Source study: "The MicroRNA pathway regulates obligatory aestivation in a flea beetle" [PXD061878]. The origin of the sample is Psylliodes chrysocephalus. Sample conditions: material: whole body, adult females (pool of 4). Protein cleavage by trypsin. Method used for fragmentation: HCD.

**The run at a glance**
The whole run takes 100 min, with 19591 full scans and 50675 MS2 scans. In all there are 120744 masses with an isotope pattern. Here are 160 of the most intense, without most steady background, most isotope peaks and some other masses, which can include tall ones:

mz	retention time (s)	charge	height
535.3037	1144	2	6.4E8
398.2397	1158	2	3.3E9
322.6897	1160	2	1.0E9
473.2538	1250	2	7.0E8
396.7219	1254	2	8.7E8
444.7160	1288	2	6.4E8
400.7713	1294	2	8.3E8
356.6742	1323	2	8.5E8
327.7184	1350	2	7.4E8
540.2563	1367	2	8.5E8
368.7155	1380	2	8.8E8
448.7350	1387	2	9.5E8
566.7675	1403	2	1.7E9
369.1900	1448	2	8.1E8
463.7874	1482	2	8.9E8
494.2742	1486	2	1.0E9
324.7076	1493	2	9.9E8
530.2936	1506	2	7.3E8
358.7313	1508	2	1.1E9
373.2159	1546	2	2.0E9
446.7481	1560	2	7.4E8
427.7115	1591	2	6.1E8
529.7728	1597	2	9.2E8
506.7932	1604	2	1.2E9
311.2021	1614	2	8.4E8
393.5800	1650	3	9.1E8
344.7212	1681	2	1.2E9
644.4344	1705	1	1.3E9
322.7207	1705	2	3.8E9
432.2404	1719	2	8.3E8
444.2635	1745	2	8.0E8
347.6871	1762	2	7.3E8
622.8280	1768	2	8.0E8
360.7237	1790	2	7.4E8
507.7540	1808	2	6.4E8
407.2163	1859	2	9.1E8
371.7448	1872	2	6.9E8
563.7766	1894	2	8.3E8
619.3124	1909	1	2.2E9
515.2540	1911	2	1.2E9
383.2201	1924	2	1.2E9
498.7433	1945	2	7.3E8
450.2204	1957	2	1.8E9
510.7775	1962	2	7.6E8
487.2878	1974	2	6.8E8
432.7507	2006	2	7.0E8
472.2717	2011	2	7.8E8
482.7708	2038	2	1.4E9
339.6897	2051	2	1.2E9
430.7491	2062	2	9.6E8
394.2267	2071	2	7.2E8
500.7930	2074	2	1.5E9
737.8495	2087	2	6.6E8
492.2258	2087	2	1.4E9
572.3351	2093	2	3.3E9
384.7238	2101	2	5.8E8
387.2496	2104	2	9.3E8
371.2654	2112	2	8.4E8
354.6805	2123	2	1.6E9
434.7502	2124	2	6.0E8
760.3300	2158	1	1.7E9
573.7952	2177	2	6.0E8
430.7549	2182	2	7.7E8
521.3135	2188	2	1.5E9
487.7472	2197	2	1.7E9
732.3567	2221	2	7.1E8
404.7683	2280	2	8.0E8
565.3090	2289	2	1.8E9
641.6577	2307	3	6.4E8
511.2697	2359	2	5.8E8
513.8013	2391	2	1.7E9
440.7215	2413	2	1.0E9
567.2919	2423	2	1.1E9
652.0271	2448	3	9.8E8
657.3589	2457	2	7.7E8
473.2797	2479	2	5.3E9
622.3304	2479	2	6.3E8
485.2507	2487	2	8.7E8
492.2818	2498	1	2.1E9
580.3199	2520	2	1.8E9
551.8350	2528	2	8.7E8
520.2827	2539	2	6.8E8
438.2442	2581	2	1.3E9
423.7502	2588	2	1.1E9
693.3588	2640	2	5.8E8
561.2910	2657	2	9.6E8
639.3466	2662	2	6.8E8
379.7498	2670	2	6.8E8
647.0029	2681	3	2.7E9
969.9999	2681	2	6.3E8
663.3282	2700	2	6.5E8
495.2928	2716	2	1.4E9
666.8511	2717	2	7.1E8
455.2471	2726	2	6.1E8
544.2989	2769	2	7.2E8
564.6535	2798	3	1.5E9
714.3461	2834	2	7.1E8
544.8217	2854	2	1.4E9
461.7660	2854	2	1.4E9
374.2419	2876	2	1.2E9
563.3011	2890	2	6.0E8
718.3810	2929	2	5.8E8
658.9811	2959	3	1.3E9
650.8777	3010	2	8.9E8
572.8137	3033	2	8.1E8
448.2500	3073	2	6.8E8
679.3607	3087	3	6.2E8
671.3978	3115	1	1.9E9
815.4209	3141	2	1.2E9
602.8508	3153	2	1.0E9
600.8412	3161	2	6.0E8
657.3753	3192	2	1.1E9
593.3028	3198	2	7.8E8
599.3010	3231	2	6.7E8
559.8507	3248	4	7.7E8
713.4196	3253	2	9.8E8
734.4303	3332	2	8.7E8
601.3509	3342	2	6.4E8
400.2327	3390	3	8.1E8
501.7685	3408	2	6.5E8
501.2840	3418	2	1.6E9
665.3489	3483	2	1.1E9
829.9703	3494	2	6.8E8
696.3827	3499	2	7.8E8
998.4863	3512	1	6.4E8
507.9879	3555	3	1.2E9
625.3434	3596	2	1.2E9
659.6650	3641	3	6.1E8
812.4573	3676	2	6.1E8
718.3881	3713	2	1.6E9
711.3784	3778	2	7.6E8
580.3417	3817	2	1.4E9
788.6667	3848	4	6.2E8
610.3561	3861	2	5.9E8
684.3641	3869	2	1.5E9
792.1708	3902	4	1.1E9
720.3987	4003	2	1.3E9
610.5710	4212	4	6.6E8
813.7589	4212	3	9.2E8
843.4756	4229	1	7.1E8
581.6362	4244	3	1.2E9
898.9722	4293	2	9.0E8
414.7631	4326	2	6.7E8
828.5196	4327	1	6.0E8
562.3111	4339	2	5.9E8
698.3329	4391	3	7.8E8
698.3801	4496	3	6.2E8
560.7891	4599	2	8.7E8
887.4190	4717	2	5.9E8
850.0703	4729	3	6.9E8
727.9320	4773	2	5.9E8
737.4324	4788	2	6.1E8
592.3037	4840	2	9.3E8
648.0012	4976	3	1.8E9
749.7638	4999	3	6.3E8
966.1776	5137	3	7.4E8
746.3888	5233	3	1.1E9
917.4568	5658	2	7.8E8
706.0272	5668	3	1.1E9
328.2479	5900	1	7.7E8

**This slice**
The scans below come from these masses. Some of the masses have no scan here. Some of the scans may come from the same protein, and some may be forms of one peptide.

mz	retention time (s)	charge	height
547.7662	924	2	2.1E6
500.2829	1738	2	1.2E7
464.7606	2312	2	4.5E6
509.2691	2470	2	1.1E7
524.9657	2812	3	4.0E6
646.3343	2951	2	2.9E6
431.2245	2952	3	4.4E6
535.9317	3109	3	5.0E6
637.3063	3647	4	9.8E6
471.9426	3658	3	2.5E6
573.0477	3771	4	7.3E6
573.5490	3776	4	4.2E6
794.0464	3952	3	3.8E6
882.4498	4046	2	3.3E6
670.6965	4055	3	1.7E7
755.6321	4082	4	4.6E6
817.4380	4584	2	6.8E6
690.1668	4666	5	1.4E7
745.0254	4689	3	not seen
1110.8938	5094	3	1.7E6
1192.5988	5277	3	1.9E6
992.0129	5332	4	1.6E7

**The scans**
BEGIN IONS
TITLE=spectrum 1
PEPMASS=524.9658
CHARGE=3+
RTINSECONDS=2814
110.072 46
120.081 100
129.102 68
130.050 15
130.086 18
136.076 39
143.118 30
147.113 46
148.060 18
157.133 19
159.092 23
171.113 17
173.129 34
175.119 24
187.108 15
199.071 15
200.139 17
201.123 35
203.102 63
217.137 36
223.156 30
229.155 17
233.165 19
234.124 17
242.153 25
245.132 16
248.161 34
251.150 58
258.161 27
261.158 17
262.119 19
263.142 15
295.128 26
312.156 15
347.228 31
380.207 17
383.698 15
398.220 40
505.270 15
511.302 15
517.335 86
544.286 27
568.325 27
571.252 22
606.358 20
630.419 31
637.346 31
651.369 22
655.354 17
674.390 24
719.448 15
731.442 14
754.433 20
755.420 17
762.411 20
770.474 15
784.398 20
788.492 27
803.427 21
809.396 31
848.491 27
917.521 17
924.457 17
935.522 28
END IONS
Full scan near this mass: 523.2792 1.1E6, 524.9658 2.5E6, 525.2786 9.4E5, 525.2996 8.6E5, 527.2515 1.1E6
Peptide candidates:
- HLFIGSEGTLGIVTK picked at isotope +1 | 99%
Assignments: immonium H at 110.072; immonium F at 120.081; y1-H2O at 129.102; y1-NH3 at 130.086; int IG-CO at 143.118; y1 at 147.113; int IG at 171.113; int VT-CO at 173.129; int VT at 201.123; a2 at 223.156; int LF-CO at 233.165; y2 at 248.161; b2 at 251.150; int LF at 261.158; y3 at 347.228; b3-H2O at 380.207; b7-H2O++ at 383.698; b3 at 398.220; b4 at 511.302; y5 at 517.335; b5 at 568.325; y6 at 630.419; b6-H2O at 637.346; b6 at 655.354; y8-H2O at 770.474; b7 at 784.398; y8 at 788.492; y9 at 917.521; b9-H2O at 924.457

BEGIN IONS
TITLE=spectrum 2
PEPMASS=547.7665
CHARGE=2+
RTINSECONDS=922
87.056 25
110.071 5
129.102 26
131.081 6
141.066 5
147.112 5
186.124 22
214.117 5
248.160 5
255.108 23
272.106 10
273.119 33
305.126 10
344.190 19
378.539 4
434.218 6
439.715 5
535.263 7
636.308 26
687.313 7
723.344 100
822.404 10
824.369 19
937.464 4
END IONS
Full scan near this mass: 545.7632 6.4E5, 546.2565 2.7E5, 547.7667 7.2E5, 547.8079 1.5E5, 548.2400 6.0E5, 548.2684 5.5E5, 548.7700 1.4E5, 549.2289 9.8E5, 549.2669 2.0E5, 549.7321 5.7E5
Peptide candidates:
- GTNVSTTVC[Carbamidomethyl]R | 99%
Assignments: immonium N at 87.056; a2 at 131.081; b2-H2O at 141.066; int NV-CO at 186.124; int NV at 214.117; b3-H2O at 255.108; b3 at 273.119; y3 at 434.218; y4 at 535.263; y5 at 636.308; y6 at 723.344; y7 at 822.404

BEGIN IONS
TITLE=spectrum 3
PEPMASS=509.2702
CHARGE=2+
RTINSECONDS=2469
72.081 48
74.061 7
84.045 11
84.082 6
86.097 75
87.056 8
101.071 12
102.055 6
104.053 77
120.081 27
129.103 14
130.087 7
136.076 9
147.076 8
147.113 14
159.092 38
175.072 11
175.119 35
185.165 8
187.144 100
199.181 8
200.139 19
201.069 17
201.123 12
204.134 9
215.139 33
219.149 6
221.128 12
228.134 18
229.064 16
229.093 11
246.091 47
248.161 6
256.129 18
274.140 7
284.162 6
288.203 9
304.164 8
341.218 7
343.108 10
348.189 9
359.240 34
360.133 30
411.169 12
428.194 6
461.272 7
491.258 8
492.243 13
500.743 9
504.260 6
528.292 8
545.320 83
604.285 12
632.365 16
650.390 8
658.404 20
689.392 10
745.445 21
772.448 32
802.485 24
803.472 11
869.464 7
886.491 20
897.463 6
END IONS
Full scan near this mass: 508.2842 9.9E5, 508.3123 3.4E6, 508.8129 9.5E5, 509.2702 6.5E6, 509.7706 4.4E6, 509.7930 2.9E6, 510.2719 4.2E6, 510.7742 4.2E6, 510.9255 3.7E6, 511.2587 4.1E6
Peptide candidates:
- MNNIWALR | 99%
Assignments: immonium L/I at 86.097; immonium N at 87.056; immonium M at 104.053; immonium W at 159.092; y1 at 175.119; int NI-CO at 200.139; int NI at 228.134; b2-NH3 at 229.064; int NN at 229.093; b2 at 246.091; y2 at 288.203; b3-NH3 at 343.108; y3 at 359.240; b3 at 360.133; y4-NH3 at 528.292; y4 at 545.320; y5 at 658.404; y6 at 772.448; y7-NH3 at 869.464; y7 at 886.491

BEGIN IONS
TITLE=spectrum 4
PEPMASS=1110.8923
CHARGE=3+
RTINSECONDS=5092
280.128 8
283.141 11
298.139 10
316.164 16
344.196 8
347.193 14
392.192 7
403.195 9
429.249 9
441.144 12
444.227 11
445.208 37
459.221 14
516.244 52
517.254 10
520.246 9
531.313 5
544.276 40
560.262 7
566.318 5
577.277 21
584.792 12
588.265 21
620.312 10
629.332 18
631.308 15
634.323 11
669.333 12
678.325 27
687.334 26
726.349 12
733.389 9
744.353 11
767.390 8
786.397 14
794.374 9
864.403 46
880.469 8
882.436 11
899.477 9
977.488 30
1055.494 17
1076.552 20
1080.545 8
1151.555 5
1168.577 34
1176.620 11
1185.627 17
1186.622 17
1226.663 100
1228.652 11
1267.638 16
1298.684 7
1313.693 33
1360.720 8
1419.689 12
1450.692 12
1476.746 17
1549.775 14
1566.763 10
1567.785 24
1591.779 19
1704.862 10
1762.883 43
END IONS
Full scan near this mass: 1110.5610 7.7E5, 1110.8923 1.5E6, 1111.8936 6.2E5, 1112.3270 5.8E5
Peptide candidates:
- IAVC[Carbamidomethyl]PQGGNTGLVGGSVPVFDEVVLWTGQMNK picked at isotope +1 | 99%
Assignments: int PQG at 283.141; int PVF at 344.196; y3 at 392.192; b4 at 444.227; int PVFD at 459.221; y4 at 520.246; y5 at 577.277; int PVFDE at 588.265; b6 at 669.333; y6 at 678.325; int PVFDEV at 687.334; b7 at 726.349; y7 at 864.403; y8 at 977.488; b11 at 1055.494; y9 at 1076.552; b12-NH3 at 1151.555; b12 at 1168.577; b13 at 1267.638; y12 at 1419.689; b16-H2O at 1450.692; b17-H2O at 1549.775; y13 at 1566.763; b17 at 1567.785; y15 at 1762.883

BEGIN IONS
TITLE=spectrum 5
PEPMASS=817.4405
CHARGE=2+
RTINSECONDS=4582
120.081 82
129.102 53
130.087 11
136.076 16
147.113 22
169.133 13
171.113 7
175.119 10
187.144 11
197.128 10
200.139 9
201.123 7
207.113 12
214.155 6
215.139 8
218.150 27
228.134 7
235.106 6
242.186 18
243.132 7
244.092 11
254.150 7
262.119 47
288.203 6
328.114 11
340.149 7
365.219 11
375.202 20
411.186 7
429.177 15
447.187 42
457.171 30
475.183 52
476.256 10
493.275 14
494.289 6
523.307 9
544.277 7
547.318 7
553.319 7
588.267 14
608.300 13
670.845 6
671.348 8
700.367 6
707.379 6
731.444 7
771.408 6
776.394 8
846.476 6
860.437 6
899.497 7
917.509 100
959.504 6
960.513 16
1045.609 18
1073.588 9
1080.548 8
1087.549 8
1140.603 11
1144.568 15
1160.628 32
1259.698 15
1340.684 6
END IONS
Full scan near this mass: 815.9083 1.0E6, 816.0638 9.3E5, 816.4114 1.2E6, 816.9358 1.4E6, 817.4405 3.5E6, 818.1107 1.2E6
Peptide candidates: not identified

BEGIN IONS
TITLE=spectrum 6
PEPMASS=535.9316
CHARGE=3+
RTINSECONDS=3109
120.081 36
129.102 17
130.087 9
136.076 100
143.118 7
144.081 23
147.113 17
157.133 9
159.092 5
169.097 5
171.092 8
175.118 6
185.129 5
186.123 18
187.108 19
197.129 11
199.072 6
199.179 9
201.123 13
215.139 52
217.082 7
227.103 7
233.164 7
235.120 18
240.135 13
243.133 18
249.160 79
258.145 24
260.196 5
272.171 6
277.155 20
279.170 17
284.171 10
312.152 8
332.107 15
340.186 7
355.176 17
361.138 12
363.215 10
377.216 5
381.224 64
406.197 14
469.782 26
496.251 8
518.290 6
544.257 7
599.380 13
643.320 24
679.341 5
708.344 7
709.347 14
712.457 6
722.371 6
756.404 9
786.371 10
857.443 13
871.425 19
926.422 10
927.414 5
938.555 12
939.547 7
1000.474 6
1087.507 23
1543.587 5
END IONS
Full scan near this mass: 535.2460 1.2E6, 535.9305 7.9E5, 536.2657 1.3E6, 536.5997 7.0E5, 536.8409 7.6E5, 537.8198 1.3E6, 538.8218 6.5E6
Peptide candidates:
- YIEISEDIFDPHK | 99%
Assignments: immonium F at 120.081; y1-H2O at 129.102; y1-NH3 at 130.087; immonium Y at 136.076; y1 at 147.113; int SE-H2O at 199.072; int IS at 201.123; int IE-CO at 215.139; int SE at 217.082; int PH at 235.120; int IE at 243.133; a2 at 249.160; b2 at 277.155; y2 at 284.171; int SED at 332.107; y3-H2O at 363.215; y3 at 381.224; b3 at 406.197; y4 at 496.251; y9++ at 544.257; y5 at 643.320; y6 at 756.404; y7 at 871.425; y8 at 1000.474; y9 at 1087.507

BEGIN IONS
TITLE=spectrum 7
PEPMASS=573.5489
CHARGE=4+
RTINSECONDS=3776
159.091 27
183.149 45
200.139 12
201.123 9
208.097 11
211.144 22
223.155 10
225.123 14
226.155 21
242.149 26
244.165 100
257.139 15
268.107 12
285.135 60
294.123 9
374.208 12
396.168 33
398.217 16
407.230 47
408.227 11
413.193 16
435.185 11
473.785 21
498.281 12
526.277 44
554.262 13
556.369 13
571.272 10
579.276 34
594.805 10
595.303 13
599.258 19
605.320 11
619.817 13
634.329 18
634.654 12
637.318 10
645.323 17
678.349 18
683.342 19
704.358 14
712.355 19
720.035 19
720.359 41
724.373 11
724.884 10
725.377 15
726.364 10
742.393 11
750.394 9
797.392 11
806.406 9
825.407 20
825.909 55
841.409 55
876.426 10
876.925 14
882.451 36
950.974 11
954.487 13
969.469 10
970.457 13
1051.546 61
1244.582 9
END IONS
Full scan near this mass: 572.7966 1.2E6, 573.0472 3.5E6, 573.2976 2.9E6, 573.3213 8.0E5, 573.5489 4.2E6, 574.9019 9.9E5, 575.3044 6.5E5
Peptide candidates:
- LQFHIGWFAHPIYVGDYPK picked at isotope +3 | 99%
Assignments: immonium W at 159.091; b2-NH3 at 225.123; y2-H2O at 226.155; b2 at 242.149; y2 at 244.165; int PIY at 374.208; int FHI at 398.217; y3 at 407.230; int QFH at 413.193; int YVGD at 435.185; a4 at 498.281; b4 at 526.277; y5 at 579.276; y10++ at 594.805; y10++ M+1 at 595.303; int PIYVGD at 645.323; y6 at 678.349; y14++ at 825.407; y14++ M+1 at 825.909; y7 at 841.409; b7 at 882.451; y8 at 954.487; y9 at 1051.546

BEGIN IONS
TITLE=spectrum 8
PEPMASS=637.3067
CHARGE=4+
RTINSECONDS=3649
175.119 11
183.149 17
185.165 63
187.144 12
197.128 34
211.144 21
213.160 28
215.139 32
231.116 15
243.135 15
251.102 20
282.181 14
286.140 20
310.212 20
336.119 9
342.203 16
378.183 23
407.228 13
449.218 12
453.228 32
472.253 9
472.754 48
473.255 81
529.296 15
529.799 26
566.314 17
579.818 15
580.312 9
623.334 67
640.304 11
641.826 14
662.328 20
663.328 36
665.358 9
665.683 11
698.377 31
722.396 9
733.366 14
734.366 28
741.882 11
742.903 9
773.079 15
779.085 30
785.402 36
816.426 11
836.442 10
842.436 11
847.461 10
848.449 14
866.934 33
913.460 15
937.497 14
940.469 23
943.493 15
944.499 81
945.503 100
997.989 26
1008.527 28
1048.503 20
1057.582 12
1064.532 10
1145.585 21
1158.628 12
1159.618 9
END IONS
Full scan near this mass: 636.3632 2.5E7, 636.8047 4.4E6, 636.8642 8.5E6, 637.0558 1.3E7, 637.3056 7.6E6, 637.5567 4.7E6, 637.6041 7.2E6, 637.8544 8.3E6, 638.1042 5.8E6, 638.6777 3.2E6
Peptide candidates:
- IGDYTDFYSSIHHATNVGIMFR picked at isotope +2 | 99%
Assignments: y1 at 175.119; b3 at 286.140; int GDY at 336.119; int GIMF at 449.218; y3 at 453.228; y4 at 566.314; y5 at 623.334; y11++ at 641.826; y12++ at 698.377; y6 at 722.396; y13-NH3++ at 733.366; y13++ at 741.882; y14++ at 785.402; y7 at 836.442; y15++ at 866.934; y8 at 937.497; y16++ at 940.469; y17++ at 997.989; y9 at 1008.527; y18++ at 1048.503; y10 at 1145.585

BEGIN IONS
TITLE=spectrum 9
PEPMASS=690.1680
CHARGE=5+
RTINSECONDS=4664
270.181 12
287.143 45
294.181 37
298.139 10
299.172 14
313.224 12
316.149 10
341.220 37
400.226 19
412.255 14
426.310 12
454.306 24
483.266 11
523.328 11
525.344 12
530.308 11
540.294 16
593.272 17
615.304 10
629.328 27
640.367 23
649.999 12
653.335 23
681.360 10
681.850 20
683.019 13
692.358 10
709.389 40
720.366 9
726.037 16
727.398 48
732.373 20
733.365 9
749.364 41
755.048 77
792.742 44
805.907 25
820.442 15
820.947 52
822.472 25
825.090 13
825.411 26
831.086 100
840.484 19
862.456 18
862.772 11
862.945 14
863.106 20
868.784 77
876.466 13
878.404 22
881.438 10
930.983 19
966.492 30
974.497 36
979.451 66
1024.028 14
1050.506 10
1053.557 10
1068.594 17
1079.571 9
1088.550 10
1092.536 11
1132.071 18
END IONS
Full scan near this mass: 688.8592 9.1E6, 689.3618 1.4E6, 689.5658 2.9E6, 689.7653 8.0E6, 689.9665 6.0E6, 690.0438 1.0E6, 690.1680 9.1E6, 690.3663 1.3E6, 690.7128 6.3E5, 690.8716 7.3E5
Peptide candidates:
- IGVAIADSILDLSEVSHLFTGPELGNHQHVFK picked at isotope +3 | 99%
Assignments: b3 at 270.181; y2 at 294.181; int DSI-H2O at 298.139; a4 at 313.224; int DSI at 316.149; b4 at 341.220; a5 at 426.310; b5 at 454.306; b6 at 525.344; y4 at 530.308; y9++ at 540.294; b7 at 640.367; y17+++ at 649.999; y11++ at 653.335; y12++ at 681.850; y18+++ at 683.019; b8-H2O at 709.389; y19+++ at 726.037; b8 at 727.398; y13++ at 732.373; y20+++ at 755.048; y21+++ at 792.742; y14++ at 805.907; b9-H2O at 822.472; y22+++ at 831.086; b9 at 840.484; y15++ at 862.456; y23+++ at 868.784; y16++ at 930.983; y8 at 966.492; y17++ at 974.497; y18++ at 1024.028; b11 at 1068.594; y9 at 1079.571; y19++ at 1088.550; y20++ at 1132.071

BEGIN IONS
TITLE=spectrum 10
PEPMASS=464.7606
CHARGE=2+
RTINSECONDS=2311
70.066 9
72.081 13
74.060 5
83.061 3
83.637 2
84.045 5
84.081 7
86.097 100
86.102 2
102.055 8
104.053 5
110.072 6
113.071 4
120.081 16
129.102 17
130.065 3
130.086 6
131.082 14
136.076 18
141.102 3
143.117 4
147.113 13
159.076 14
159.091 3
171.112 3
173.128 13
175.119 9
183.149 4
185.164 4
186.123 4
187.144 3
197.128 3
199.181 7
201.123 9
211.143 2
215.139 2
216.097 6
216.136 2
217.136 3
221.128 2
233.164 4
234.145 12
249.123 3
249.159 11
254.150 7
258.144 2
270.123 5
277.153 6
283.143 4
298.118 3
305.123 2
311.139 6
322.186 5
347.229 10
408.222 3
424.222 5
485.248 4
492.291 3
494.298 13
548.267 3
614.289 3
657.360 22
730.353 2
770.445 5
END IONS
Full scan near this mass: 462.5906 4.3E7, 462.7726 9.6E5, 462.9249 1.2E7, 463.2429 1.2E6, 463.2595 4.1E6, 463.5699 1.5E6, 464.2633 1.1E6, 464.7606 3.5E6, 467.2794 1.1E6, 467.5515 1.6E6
Peptide candidates:
- ASIYFLSK | 99%
Assignments: immonium K-NH3 at 84.081; immonium L/I at 86.097; immonium F at 120.081; y1-H2O at 129.102; y1-NH3 at 130.086; a2 at 131.082; immonium Y at 136.076; y1 at 147.113; b2 at 159.076; int SI-CO at 173.128; int SI at 201.123; y2-H2O at 216.136; y2 at 234.145; int IY-CO at 249.159; b3-H2O at 254.150; int IY at 277.153; int YF-CO at 283.143; int YF at 311.139; y3 at 347.229; int IYF at 424.222; y4 at 494.298; y5 at 657.360; y6 at 770.445

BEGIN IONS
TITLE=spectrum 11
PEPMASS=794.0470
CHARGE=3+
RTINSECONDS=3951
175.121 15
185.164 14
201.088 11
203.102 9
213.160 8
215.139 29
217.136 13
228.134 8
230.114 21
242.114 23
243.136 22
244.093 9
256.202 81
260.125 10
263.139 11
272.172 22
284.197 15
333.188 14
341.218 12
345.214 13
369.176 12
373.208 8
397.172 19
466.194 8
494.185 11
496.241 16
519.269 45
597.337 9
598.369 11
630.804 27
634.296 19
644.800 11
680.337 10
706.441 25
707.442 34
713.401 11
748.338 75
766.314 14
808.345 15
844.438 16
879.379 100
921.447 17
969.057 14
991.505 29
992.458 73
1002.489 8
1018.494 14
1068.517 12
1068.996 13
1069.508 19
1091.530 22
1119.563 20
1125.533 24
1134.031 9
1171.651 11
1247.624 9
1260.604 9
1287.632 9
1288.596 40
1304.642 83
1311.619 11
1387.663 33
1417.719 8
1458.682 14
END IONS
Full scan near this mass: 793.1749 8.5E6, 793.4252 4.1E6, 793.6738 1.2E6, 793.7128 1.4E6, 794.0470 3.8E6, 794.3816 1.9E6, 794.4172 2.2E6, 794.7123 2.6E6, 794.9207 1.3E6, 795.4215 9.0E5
Peptide candidates:
- IENAQDHIFGYVIMNDWSAR picked at isotope +1 | 99%
Assignments: y1 at 175.121; int VI-CO at 185.164; int VI at 213.160; a2 at 215.139; b2 at 243.136; int EN at 244.093; int YV at 263.139; y3 at 333.188; y4 at 519.269; y5 at 634.296; b11++ at 644.800; y6 at 748.338; y7 at 879.379; b8 at 921.447; y8 at 992.458; b9 at 1068.517; y18++ at 1068.996; y18++ M+1 at 1069.508; y9 at 1091.530; b10 at 1125.533; a11 at 1260.604; b11 at 1288.596; y11 at 1311.619; b12 at 1387.663; y12 at 1458.682

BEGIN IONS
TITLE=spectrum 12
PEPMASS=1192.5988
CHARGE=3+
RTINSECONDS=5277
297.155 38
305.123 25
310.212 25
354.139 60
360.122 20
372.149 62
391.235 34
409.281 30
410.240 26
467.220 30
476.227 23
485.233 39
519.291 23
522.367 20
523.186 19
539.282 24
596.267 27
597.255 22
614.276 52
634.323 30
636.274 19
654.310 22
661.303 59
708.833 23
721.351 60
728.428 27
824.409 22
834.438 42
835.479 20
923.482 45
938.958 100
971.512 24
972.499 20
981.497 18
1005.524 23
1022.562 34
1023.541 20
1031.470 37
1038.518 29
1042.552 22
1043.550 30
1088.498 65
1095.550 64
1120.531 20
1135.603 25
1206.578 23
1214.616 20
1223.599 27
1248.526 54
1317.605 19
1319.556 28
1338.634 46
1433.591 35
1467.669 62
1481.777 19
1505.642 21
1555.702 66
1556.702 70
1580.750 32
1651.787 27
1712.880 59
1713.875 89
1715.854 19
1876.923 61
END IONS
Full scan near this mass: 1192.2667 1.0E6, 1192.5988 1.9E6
Peptide candidates:
- ENQIEPIVVLYNGDLPQALEDQGGFLSDQFPK picked at isotope +2 | 85%
- ENQIEPIVVLYN[Deamidated]GDLPQALEDQGGFLSDQFPK picked at isotope +1 | 15%
Assignments, taking the likeliest candidate: int PQA at 297.155; int PIV at 310.212; b3-H2O at 354.139; b3 at 372.149; y3 at 391.235; int PIVV at 409.281; int LPQA at 410.240; b4-H2O at 467.220; b4 at 485.233; y4 at 519.291; int PIVVL at 522.367; y10-H2O++ at 539.282; b5-H2O at 596.267; b5-NH3 at 597.255; b5 at 614.276; y5 at 634.323; int PQALED at 654.310; y12-NH3++ at 661.303; y6 at 721.351; b7 at 824.409; y7 at 834.438; b8 at 923.482; y17++ at 938.958; y8 at 981.497; b9-NH3 at 1005.524; b9 at 1022.562; y9 at 1038.518; y10 at 1095.550; y11-NH3 at 1206.578; y11 at 1223.599; y12 at 1338.634; y13 at 1467.669; y14 at 1580.750; y15 at 1651.787; y31-H2O++ at 1713.875; y17 at 1876.923

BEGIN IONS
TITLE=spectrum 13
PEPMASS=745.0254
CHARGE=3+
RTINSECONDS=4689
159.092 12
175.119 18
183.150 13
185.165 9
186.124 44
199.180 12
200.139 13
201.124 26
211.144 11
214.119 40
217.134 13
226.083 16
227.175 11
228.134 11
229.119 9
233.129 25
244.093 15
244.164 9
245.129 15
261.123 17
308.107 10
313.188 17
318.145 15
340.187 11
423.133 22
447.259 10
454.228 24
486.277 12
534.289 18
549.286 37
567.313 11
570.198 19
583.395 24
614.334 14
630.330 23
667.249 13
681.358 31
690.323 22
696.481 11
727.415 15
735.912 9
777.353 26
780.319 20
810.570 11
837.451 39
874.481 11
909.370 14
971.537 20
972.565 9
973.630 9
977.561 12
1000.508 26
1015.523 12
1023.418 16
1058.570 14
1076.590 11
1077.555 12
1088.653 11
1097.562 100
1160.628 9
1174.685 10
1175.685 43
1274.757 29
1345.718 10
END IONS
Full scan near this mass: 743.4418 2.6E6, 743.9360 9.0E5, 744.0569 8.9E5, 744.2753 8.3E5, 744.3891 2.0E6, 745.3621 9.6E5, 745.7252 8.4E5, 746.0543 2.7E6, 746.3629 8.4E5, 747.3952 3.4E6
Peptide candidates:
- FC[Carbamidomethyl]DFPIENLPYGVFSTAQK | 99%
Assignments: b2 at 308.107; int PYG at 318.145; int PIE at 340.187; b3 at 423.133; y4 at 447.259; int PIEN at 454.228; y5 at 534.289; y10++ at 549.286; int PIENL at 567.313; b4 at 570.198; b5 at 667.249; y6 at 681.358; y8 at 837.451; b7 at 909.370; y9 at 1000.508; b8 at 1023.418; y10 at 1097.562

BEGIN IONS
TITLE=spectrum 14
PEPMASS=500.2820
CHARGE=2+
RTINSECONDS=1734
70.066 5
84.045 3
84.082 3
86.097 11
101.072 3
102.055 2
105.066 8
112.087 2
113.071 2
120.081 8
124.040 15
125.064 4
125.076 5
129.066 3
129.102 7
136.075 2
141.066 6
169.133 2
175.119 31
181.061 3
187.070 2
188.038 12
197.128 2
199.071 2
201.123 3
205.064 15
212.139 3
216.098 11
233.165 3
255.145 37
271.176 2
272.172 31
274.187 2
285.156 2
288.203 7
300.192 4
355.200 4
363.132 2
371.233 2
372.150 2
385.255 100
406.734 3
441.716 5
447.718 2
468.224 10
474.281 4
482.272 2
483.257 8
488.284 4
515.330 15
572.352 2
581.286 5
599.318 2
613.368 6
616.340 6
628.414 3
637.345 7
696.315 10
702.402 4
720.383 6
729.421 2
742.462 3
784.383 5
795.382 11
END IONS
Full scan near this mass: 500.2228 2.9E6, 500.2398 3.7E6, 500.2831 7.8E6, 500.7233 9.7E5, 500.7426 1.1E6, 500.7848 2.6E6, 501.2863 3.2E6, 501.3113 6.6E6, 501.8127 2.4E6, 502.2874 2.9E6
Peptide candidates:
- AGENIGALVR | 90%
Assignments: immonium E-H2O at 84.045; immonium L/I at 86.097; a2 at 101.072; immonium E at 102.055; immonium R-NH3 at 112.087; b2 at 129.066; y1 at 175.119; y2 at 274.187; b4 at 372.150; y5 at 515.330; y6 at 628.414; y7 at 742.462

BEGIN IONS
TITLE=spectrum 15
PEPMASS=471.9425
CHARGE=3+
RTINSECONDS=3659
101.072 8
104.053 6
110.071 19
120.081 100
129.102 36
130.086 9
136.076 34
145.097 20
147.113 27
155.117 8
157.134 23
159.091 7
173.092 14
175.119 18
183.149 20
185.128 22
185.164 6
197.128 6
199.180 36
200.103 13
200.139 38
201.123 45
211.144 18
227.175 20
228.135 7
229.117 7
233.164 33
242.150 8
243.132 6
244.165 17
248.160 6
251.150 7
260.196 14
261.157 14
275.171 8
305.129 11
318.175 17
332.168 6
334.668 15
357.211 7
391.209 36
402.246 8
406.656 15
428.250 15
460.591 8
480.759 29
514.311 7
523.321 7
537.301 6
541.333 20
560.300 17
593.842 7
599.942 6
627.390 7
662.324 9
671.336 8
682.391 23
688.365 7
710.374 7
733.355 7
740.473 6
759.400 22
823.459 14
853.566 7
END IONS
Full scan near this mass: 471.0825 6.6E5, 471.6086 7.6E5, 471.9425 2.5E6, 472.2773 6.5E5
Peptide candidates:
- NILIHIYDAITK | 98%
Assignments: immonium H at 110.071; y1-H2O at 129.102; y1-NH3 at 130.086; immonium Y at 136.076; y1 at 147.113; a2 at 200.139; b2 at 228.135; y2 at 248.160; y8++ at 480.759; y9++ at 537.301; y10++ at 593.842; y6 at 710.374; y7 at 823.459
Likely also present: TAIALAIAQELGNK/3 at m/z 471.61, with b2 at 173.092; y2 at 261.157; y3 at 318.175; b4 at 357.211; b6 at 541.333; y5 at 560.300; y6 at 688.365; y7 at 759.400

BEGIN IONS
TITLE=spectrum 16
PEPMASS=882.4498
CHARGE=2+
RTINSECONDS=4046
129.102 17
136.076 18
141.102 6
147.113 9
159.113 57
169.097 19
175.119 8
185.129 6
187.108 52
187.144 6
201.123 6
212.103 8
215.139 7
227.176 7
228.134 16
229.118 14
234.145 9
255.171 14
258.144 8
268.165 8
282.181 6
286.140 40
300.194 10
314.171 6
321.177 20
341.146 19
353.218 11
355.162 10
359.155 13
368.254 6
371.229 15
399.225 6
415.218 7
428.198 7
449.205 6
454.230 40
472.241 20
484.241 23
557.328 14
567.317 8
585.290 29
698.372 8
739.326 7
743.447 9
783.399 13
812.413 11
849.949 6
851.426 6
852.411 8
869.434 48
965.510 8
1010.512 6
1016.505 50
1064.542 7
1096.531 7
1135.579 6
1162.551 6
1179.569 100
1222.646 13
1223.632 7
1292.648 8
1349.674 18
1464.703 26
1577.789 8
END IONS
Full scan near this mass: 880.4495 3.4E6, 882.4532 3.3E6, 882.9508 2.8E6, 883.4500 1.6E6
Peptide candidates:
- SVIDGIYFGNLTYSSK | 99%
Assignments: y1-H2O at 129.102; immonium Y at 136.076; y1 at 147.113; a2 at 159.113; b2-H2O at 169.097; b2 at 187.108; int LT-CO at 187.144; int ID-CO at 201.123; int LT at 215.139; int NL at 228.134; int ID at 229.118; y2 at 234.145; b3-H2O at 282.181; int IDG at 286.140; b3 at 300.194; y3 at 321.177; int IDGI at 399.225; b4 at 415.218; int DGIY at 449.205; b5-H2O at 454.230; b5 at 472.241; y4 at 484.241; b6-H2O at 567.317; y5 at 585.290; y6 at 698.372; y7 at 812.413; y8-H2O at 851.426; y8-NH3 at 852.411; y8 at 869.434; y9 at 1016.505; y10-NH3 at 1162.551; y10 at 1179.569; y11 at 1292.648; y12 at 1349.674; y13 at 1464.703; y14 at 1577.789

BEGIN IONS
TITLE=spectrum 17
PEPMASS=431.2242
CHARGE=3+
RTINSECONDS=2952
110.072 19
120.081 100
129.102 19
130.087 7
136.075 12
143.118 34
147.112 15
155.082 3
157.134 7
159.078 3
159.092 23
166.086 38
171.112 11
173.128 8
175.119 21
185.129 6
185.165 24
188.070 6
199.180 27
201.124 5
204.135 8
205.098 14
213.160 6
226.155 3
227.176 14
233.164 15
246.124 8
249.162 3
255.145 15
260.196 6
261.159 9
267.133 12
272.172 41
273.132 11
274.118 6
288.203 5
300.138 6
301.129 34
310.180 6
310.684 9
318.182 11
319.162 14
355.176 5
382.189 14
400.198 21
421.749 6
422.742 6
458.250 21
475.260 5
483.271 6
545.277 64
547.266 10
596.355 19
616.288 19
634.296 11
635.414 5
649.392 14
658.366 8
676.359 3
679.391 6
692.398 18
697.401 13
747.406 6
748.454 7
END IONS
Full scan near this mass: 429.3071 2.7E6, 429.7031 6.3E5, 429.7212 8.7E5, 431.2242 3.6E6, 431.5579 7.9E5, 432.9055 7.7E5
Peptide candidates:
- HYVFSLSWPR | 99%
Assignments: immonium H at 110.072; immonium F at 120.081; immonium Y at 136.075; immonium W at 159.092; int SL-CO at 173.128; y1 at 175.119; int SL at 201.124; int SW-CO at 246.124; y2-NH3 at 255.145; y2 at 272.172; a2 at 273.132; int SW at 274.118; b2 at 301.129; b3-H2O at 382.189; b3 at 400.198; y3 at 458.250; y4 at 545.277; b4 at 547.266; b5-H2O at 616.288; b5 at 634.296; y5 at 658.366

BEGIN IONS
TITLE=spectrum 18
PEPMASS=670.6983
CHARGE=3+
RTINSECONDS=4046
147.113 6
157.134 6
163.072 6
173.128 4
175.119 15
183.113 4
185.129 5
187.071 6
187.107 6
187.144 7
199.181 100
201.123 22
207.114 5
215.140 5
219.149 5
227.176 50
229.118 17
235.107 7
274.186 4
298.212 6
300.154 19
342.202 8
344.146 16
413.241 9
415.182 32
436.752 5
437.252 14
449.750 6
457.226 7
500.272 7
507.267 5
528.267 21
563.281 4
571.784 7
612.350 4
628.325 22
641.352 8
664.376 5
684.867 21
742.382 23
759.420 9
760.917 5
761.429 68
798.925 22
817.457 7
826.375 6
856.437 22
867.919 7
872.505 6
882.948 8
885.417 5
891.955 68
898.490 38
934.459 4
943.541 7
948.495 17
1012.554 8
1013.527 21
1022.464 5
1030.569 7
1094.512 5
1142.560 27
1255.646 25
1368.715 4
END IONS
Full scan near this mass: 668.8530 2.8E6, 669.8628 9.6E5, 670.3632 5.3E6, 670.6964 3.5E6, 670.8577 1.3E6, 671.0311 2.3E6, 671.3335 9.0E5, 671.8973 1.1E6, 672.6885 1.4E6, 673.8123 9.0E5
Peptide candidates: unidentified

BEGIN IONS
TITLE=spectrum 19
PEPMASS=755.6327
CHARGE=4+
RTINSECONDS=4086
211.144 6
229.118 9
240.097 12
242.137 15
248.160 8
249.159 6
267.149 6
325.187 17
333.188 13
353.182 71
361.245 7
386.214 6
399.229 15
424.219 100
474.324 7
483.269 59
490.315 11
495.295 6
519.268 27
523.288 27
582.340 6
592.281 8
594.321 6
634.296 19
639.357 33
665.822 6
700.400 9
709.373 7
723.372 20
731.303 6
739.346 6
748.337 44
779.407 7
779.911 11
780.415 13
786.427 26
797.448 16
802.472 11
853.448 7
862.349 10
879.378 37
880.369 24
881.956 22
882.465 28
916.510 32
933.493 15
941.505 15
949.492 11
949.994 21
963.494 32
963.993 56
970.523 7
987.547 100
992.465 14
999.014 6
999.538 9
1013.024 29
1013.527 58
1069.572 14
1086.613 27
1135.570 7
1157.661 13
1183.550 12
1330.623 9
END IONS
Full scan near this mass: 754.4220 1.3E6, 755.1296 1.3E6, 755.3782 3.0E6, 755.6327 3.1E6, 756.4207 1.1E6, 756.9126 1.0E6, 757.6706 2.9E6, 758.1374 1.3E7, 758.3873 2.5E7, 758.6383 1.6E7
Peptide candidates:
- IGEPIKIENAQDHIFGYVIMNDWSAR picked at isotope +3 | 90%
Assignments: y3 at 333.188; y4 at 519.268; y5 at 634.296; b13++ at 723.372; y6-NH3 at 731.303; y6 at 748.337; b14++ at 779.911; b14++ M+1 at 780.415; b15++ at 853.448; y7-NH3 at 862.349; y7 at 879.378; b16++ at 881.956; b16++ M+1 at 882.465; b17++ at 963.494; b17++ M+1 at 963.993; y8 at 992.465; b18++ at 1013.024; b18++ M+1 at 1013.527; b19++ at 1069.572

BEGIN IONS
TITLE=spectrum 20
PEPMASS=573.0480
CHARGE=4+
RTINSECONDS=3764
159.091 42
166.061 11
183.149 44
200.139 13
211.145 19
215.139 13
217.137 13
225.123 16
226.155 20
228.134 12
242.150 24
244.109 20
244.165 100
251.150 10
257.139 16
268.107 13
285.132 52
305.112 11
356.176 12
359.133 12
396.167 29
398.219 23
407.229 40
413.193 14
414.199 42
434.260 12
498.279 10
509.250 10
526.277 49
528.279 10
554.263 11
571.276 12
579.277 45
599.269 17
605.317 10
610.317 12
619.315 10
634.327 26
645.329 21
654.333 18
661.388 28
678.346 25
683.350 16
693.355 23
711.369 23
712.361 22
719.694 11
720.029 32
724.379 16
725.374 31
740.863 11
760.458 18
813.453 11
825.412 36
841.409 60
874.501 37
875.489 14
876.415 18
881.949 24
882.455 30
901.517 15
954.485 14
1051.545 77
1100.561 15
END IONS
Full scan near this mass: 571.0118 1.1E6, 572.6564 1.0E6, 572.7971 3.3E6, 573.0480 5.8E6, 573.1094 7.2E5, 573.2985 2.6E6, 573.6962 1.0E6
Peptide candidates:
- LQFHIGWFAHPIYVGDYPK picked at isotope +1 | 99%
Assignments: immonium W at 159.091; int PI-CO at 183.149; int PI at 211.145; b2-NH3 at 225.123; y2-H2O at 226.155; b2 at 242.150; int GW at 244.109; y2 at 244.165; int HI at 251.150; int FH-CO at 257.139; int FH at 285.132; int FHI at 398.219; y3 at 407.229; int QFH at 413.193; a4 at 498.279; b4-NH3 at 509.250; b4 at 526.277; y5 at 579.277; b10-H2O++ at 610.317; b10++ at 619.315; y6 at 678.346; b12++ at 724.379; y14++ at 825.412; y7 at 841.409; y15++ at 881.949; b7 at 882.455; y8 at 954.485; y9 at 1051.545; b9 at 1100.561

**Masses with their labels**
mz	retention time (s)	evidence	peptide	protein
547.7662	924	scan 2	GTNVSTTVC[Carbamidomethyl]R	Fumarylacetoacetase (A0A9P0GG31)
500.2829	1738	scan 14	AGENIGALVR	Elongation factor Tu, mitochondrial (A0A9P0D4M1)
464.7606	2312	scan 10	ASIYFLSK	Elongation factor Tu, mitochondrial (A0A9P0D4M1)
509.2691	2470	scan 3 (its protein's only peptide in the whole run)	MNNIWALR	D-2-hydroxyglutarate dehydrogenase, mitochondrial (A0A9P0CMM4) (rests on one peptide)
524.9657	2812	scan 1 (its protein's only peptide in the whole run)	HLFIGSEGTLGIVTK picked at isotope +1	D-2-hydroxyglutarate dehydrogenase, mitochondrial (A0A9P0CMM4) (rests on one peptide)
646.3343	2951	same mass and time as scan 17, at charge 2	HYVFSLSWPR	Uncharacterized protein (A0A9P0CME2)
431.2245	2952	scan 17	HYVFSLSWPR	Uncharacterized protein (A0A9P0CME2)
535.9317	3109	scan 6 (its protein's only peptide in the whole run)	YIEISEDIFDPHK	CRAL-TRIO domain-containing protein (A0A9P0CRS5) (rests on one peptide)
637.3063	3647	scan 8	IGDYTDFYSSIHHATNVGIMFR picked at isotope +2	Fumarylacetoacetase (A0A9P0GG31)
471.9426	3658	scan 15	NILIHIYDAITK	Uncharacterized protein (A0A9P0CME2)
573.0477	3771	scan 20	LQFHIGWFAHPIYVGDYPK picked at isotope +1	Uncharacterized protein (A0A9P0CME2)
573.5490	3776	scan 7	LQFHIGWFAHPIYVGDYPK picked at isotope +3	Uncharacterized protein (A0A9P0CME2)
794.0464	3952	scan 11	IENAQDHIFGYVIMNDWSAR picked at isotope +1	Fumarylacetoacetase (A0A9P0GG31)
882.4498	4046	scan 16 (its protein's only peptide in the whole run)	SVIDGIYFGNLTYSSK	Uncharacterized protein (A0A9P0D6X6) (rests on one peptide)
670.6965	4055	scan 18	unknown	-
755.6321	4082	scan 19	IGEPIKIENAQDHIFGYVIMNDWSAR picked at isotope +3	Fumarylacetoacetase (A0A9P0GG31)
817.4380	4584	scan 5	unknown	-
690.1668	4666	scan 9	IGVAIADSILDLSEVSHLFTGPELGNHQHVFK picked at isotope +3	Fumarylacetoacetase (A0A9P0GG31)
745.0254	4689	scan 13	FC[Carbamidomethyl]DFPIENLPYGVFSTAQK	Fumarylacetoacetase (A0A9P0GG31)
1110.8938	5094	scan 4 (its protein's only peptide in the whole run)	IAVC[Carbamidomethyl]PQGGNTGLVGGSVPVFDEVVLWTGQMNK picked at isotope +1	D-2-hydroxyglutarate dehydrogenase, mitochondrial (A0A9P0CMM4) (rests on one peptide)
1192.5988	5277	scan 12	ENQIEPIVVLYNGDLPQALEDQGGFLSDQFPK picked at isotope +2	Uncharacterized protein (A0A9P0CME2)
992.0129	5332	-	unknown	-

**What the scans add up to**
- Scans 1, 3 and 4: 3 peptides of D-2-hydroxyglutarate dehydrogenase, mitochondrial (PSYICH_LOCUS5623, A0A9P0CMM4). These scans cover residues 136-167, 265-279 and 391-398 of its 531 residues.
- Scans 2, 8, 9, 11, 13 and 19: 6 peptides of Fumarylacetoacetase (PSYICH_LOCUS9502, A0A9P0GG31). These scans cover residues 10-28, 33-64, 122-143, 189-214 and 284-293 of its 334 residues.
- Scans 7, 12, 15, 17 and 20: 4 peptides of Uncharacterized protein (PSYICH_LOCUS3706, A0A9P0CME2). These scans cover residues 235-244, 270-301, 408-426 and 547-558 of its 636 residues.
- Scans 10 and 14: 2 peptides of Elongation factor Tu, mitochondrial (PSYICH_LOCUS14047, A0A9P0D4M1). These scans cover residues 320-329 and 356-363 of its 456 residues.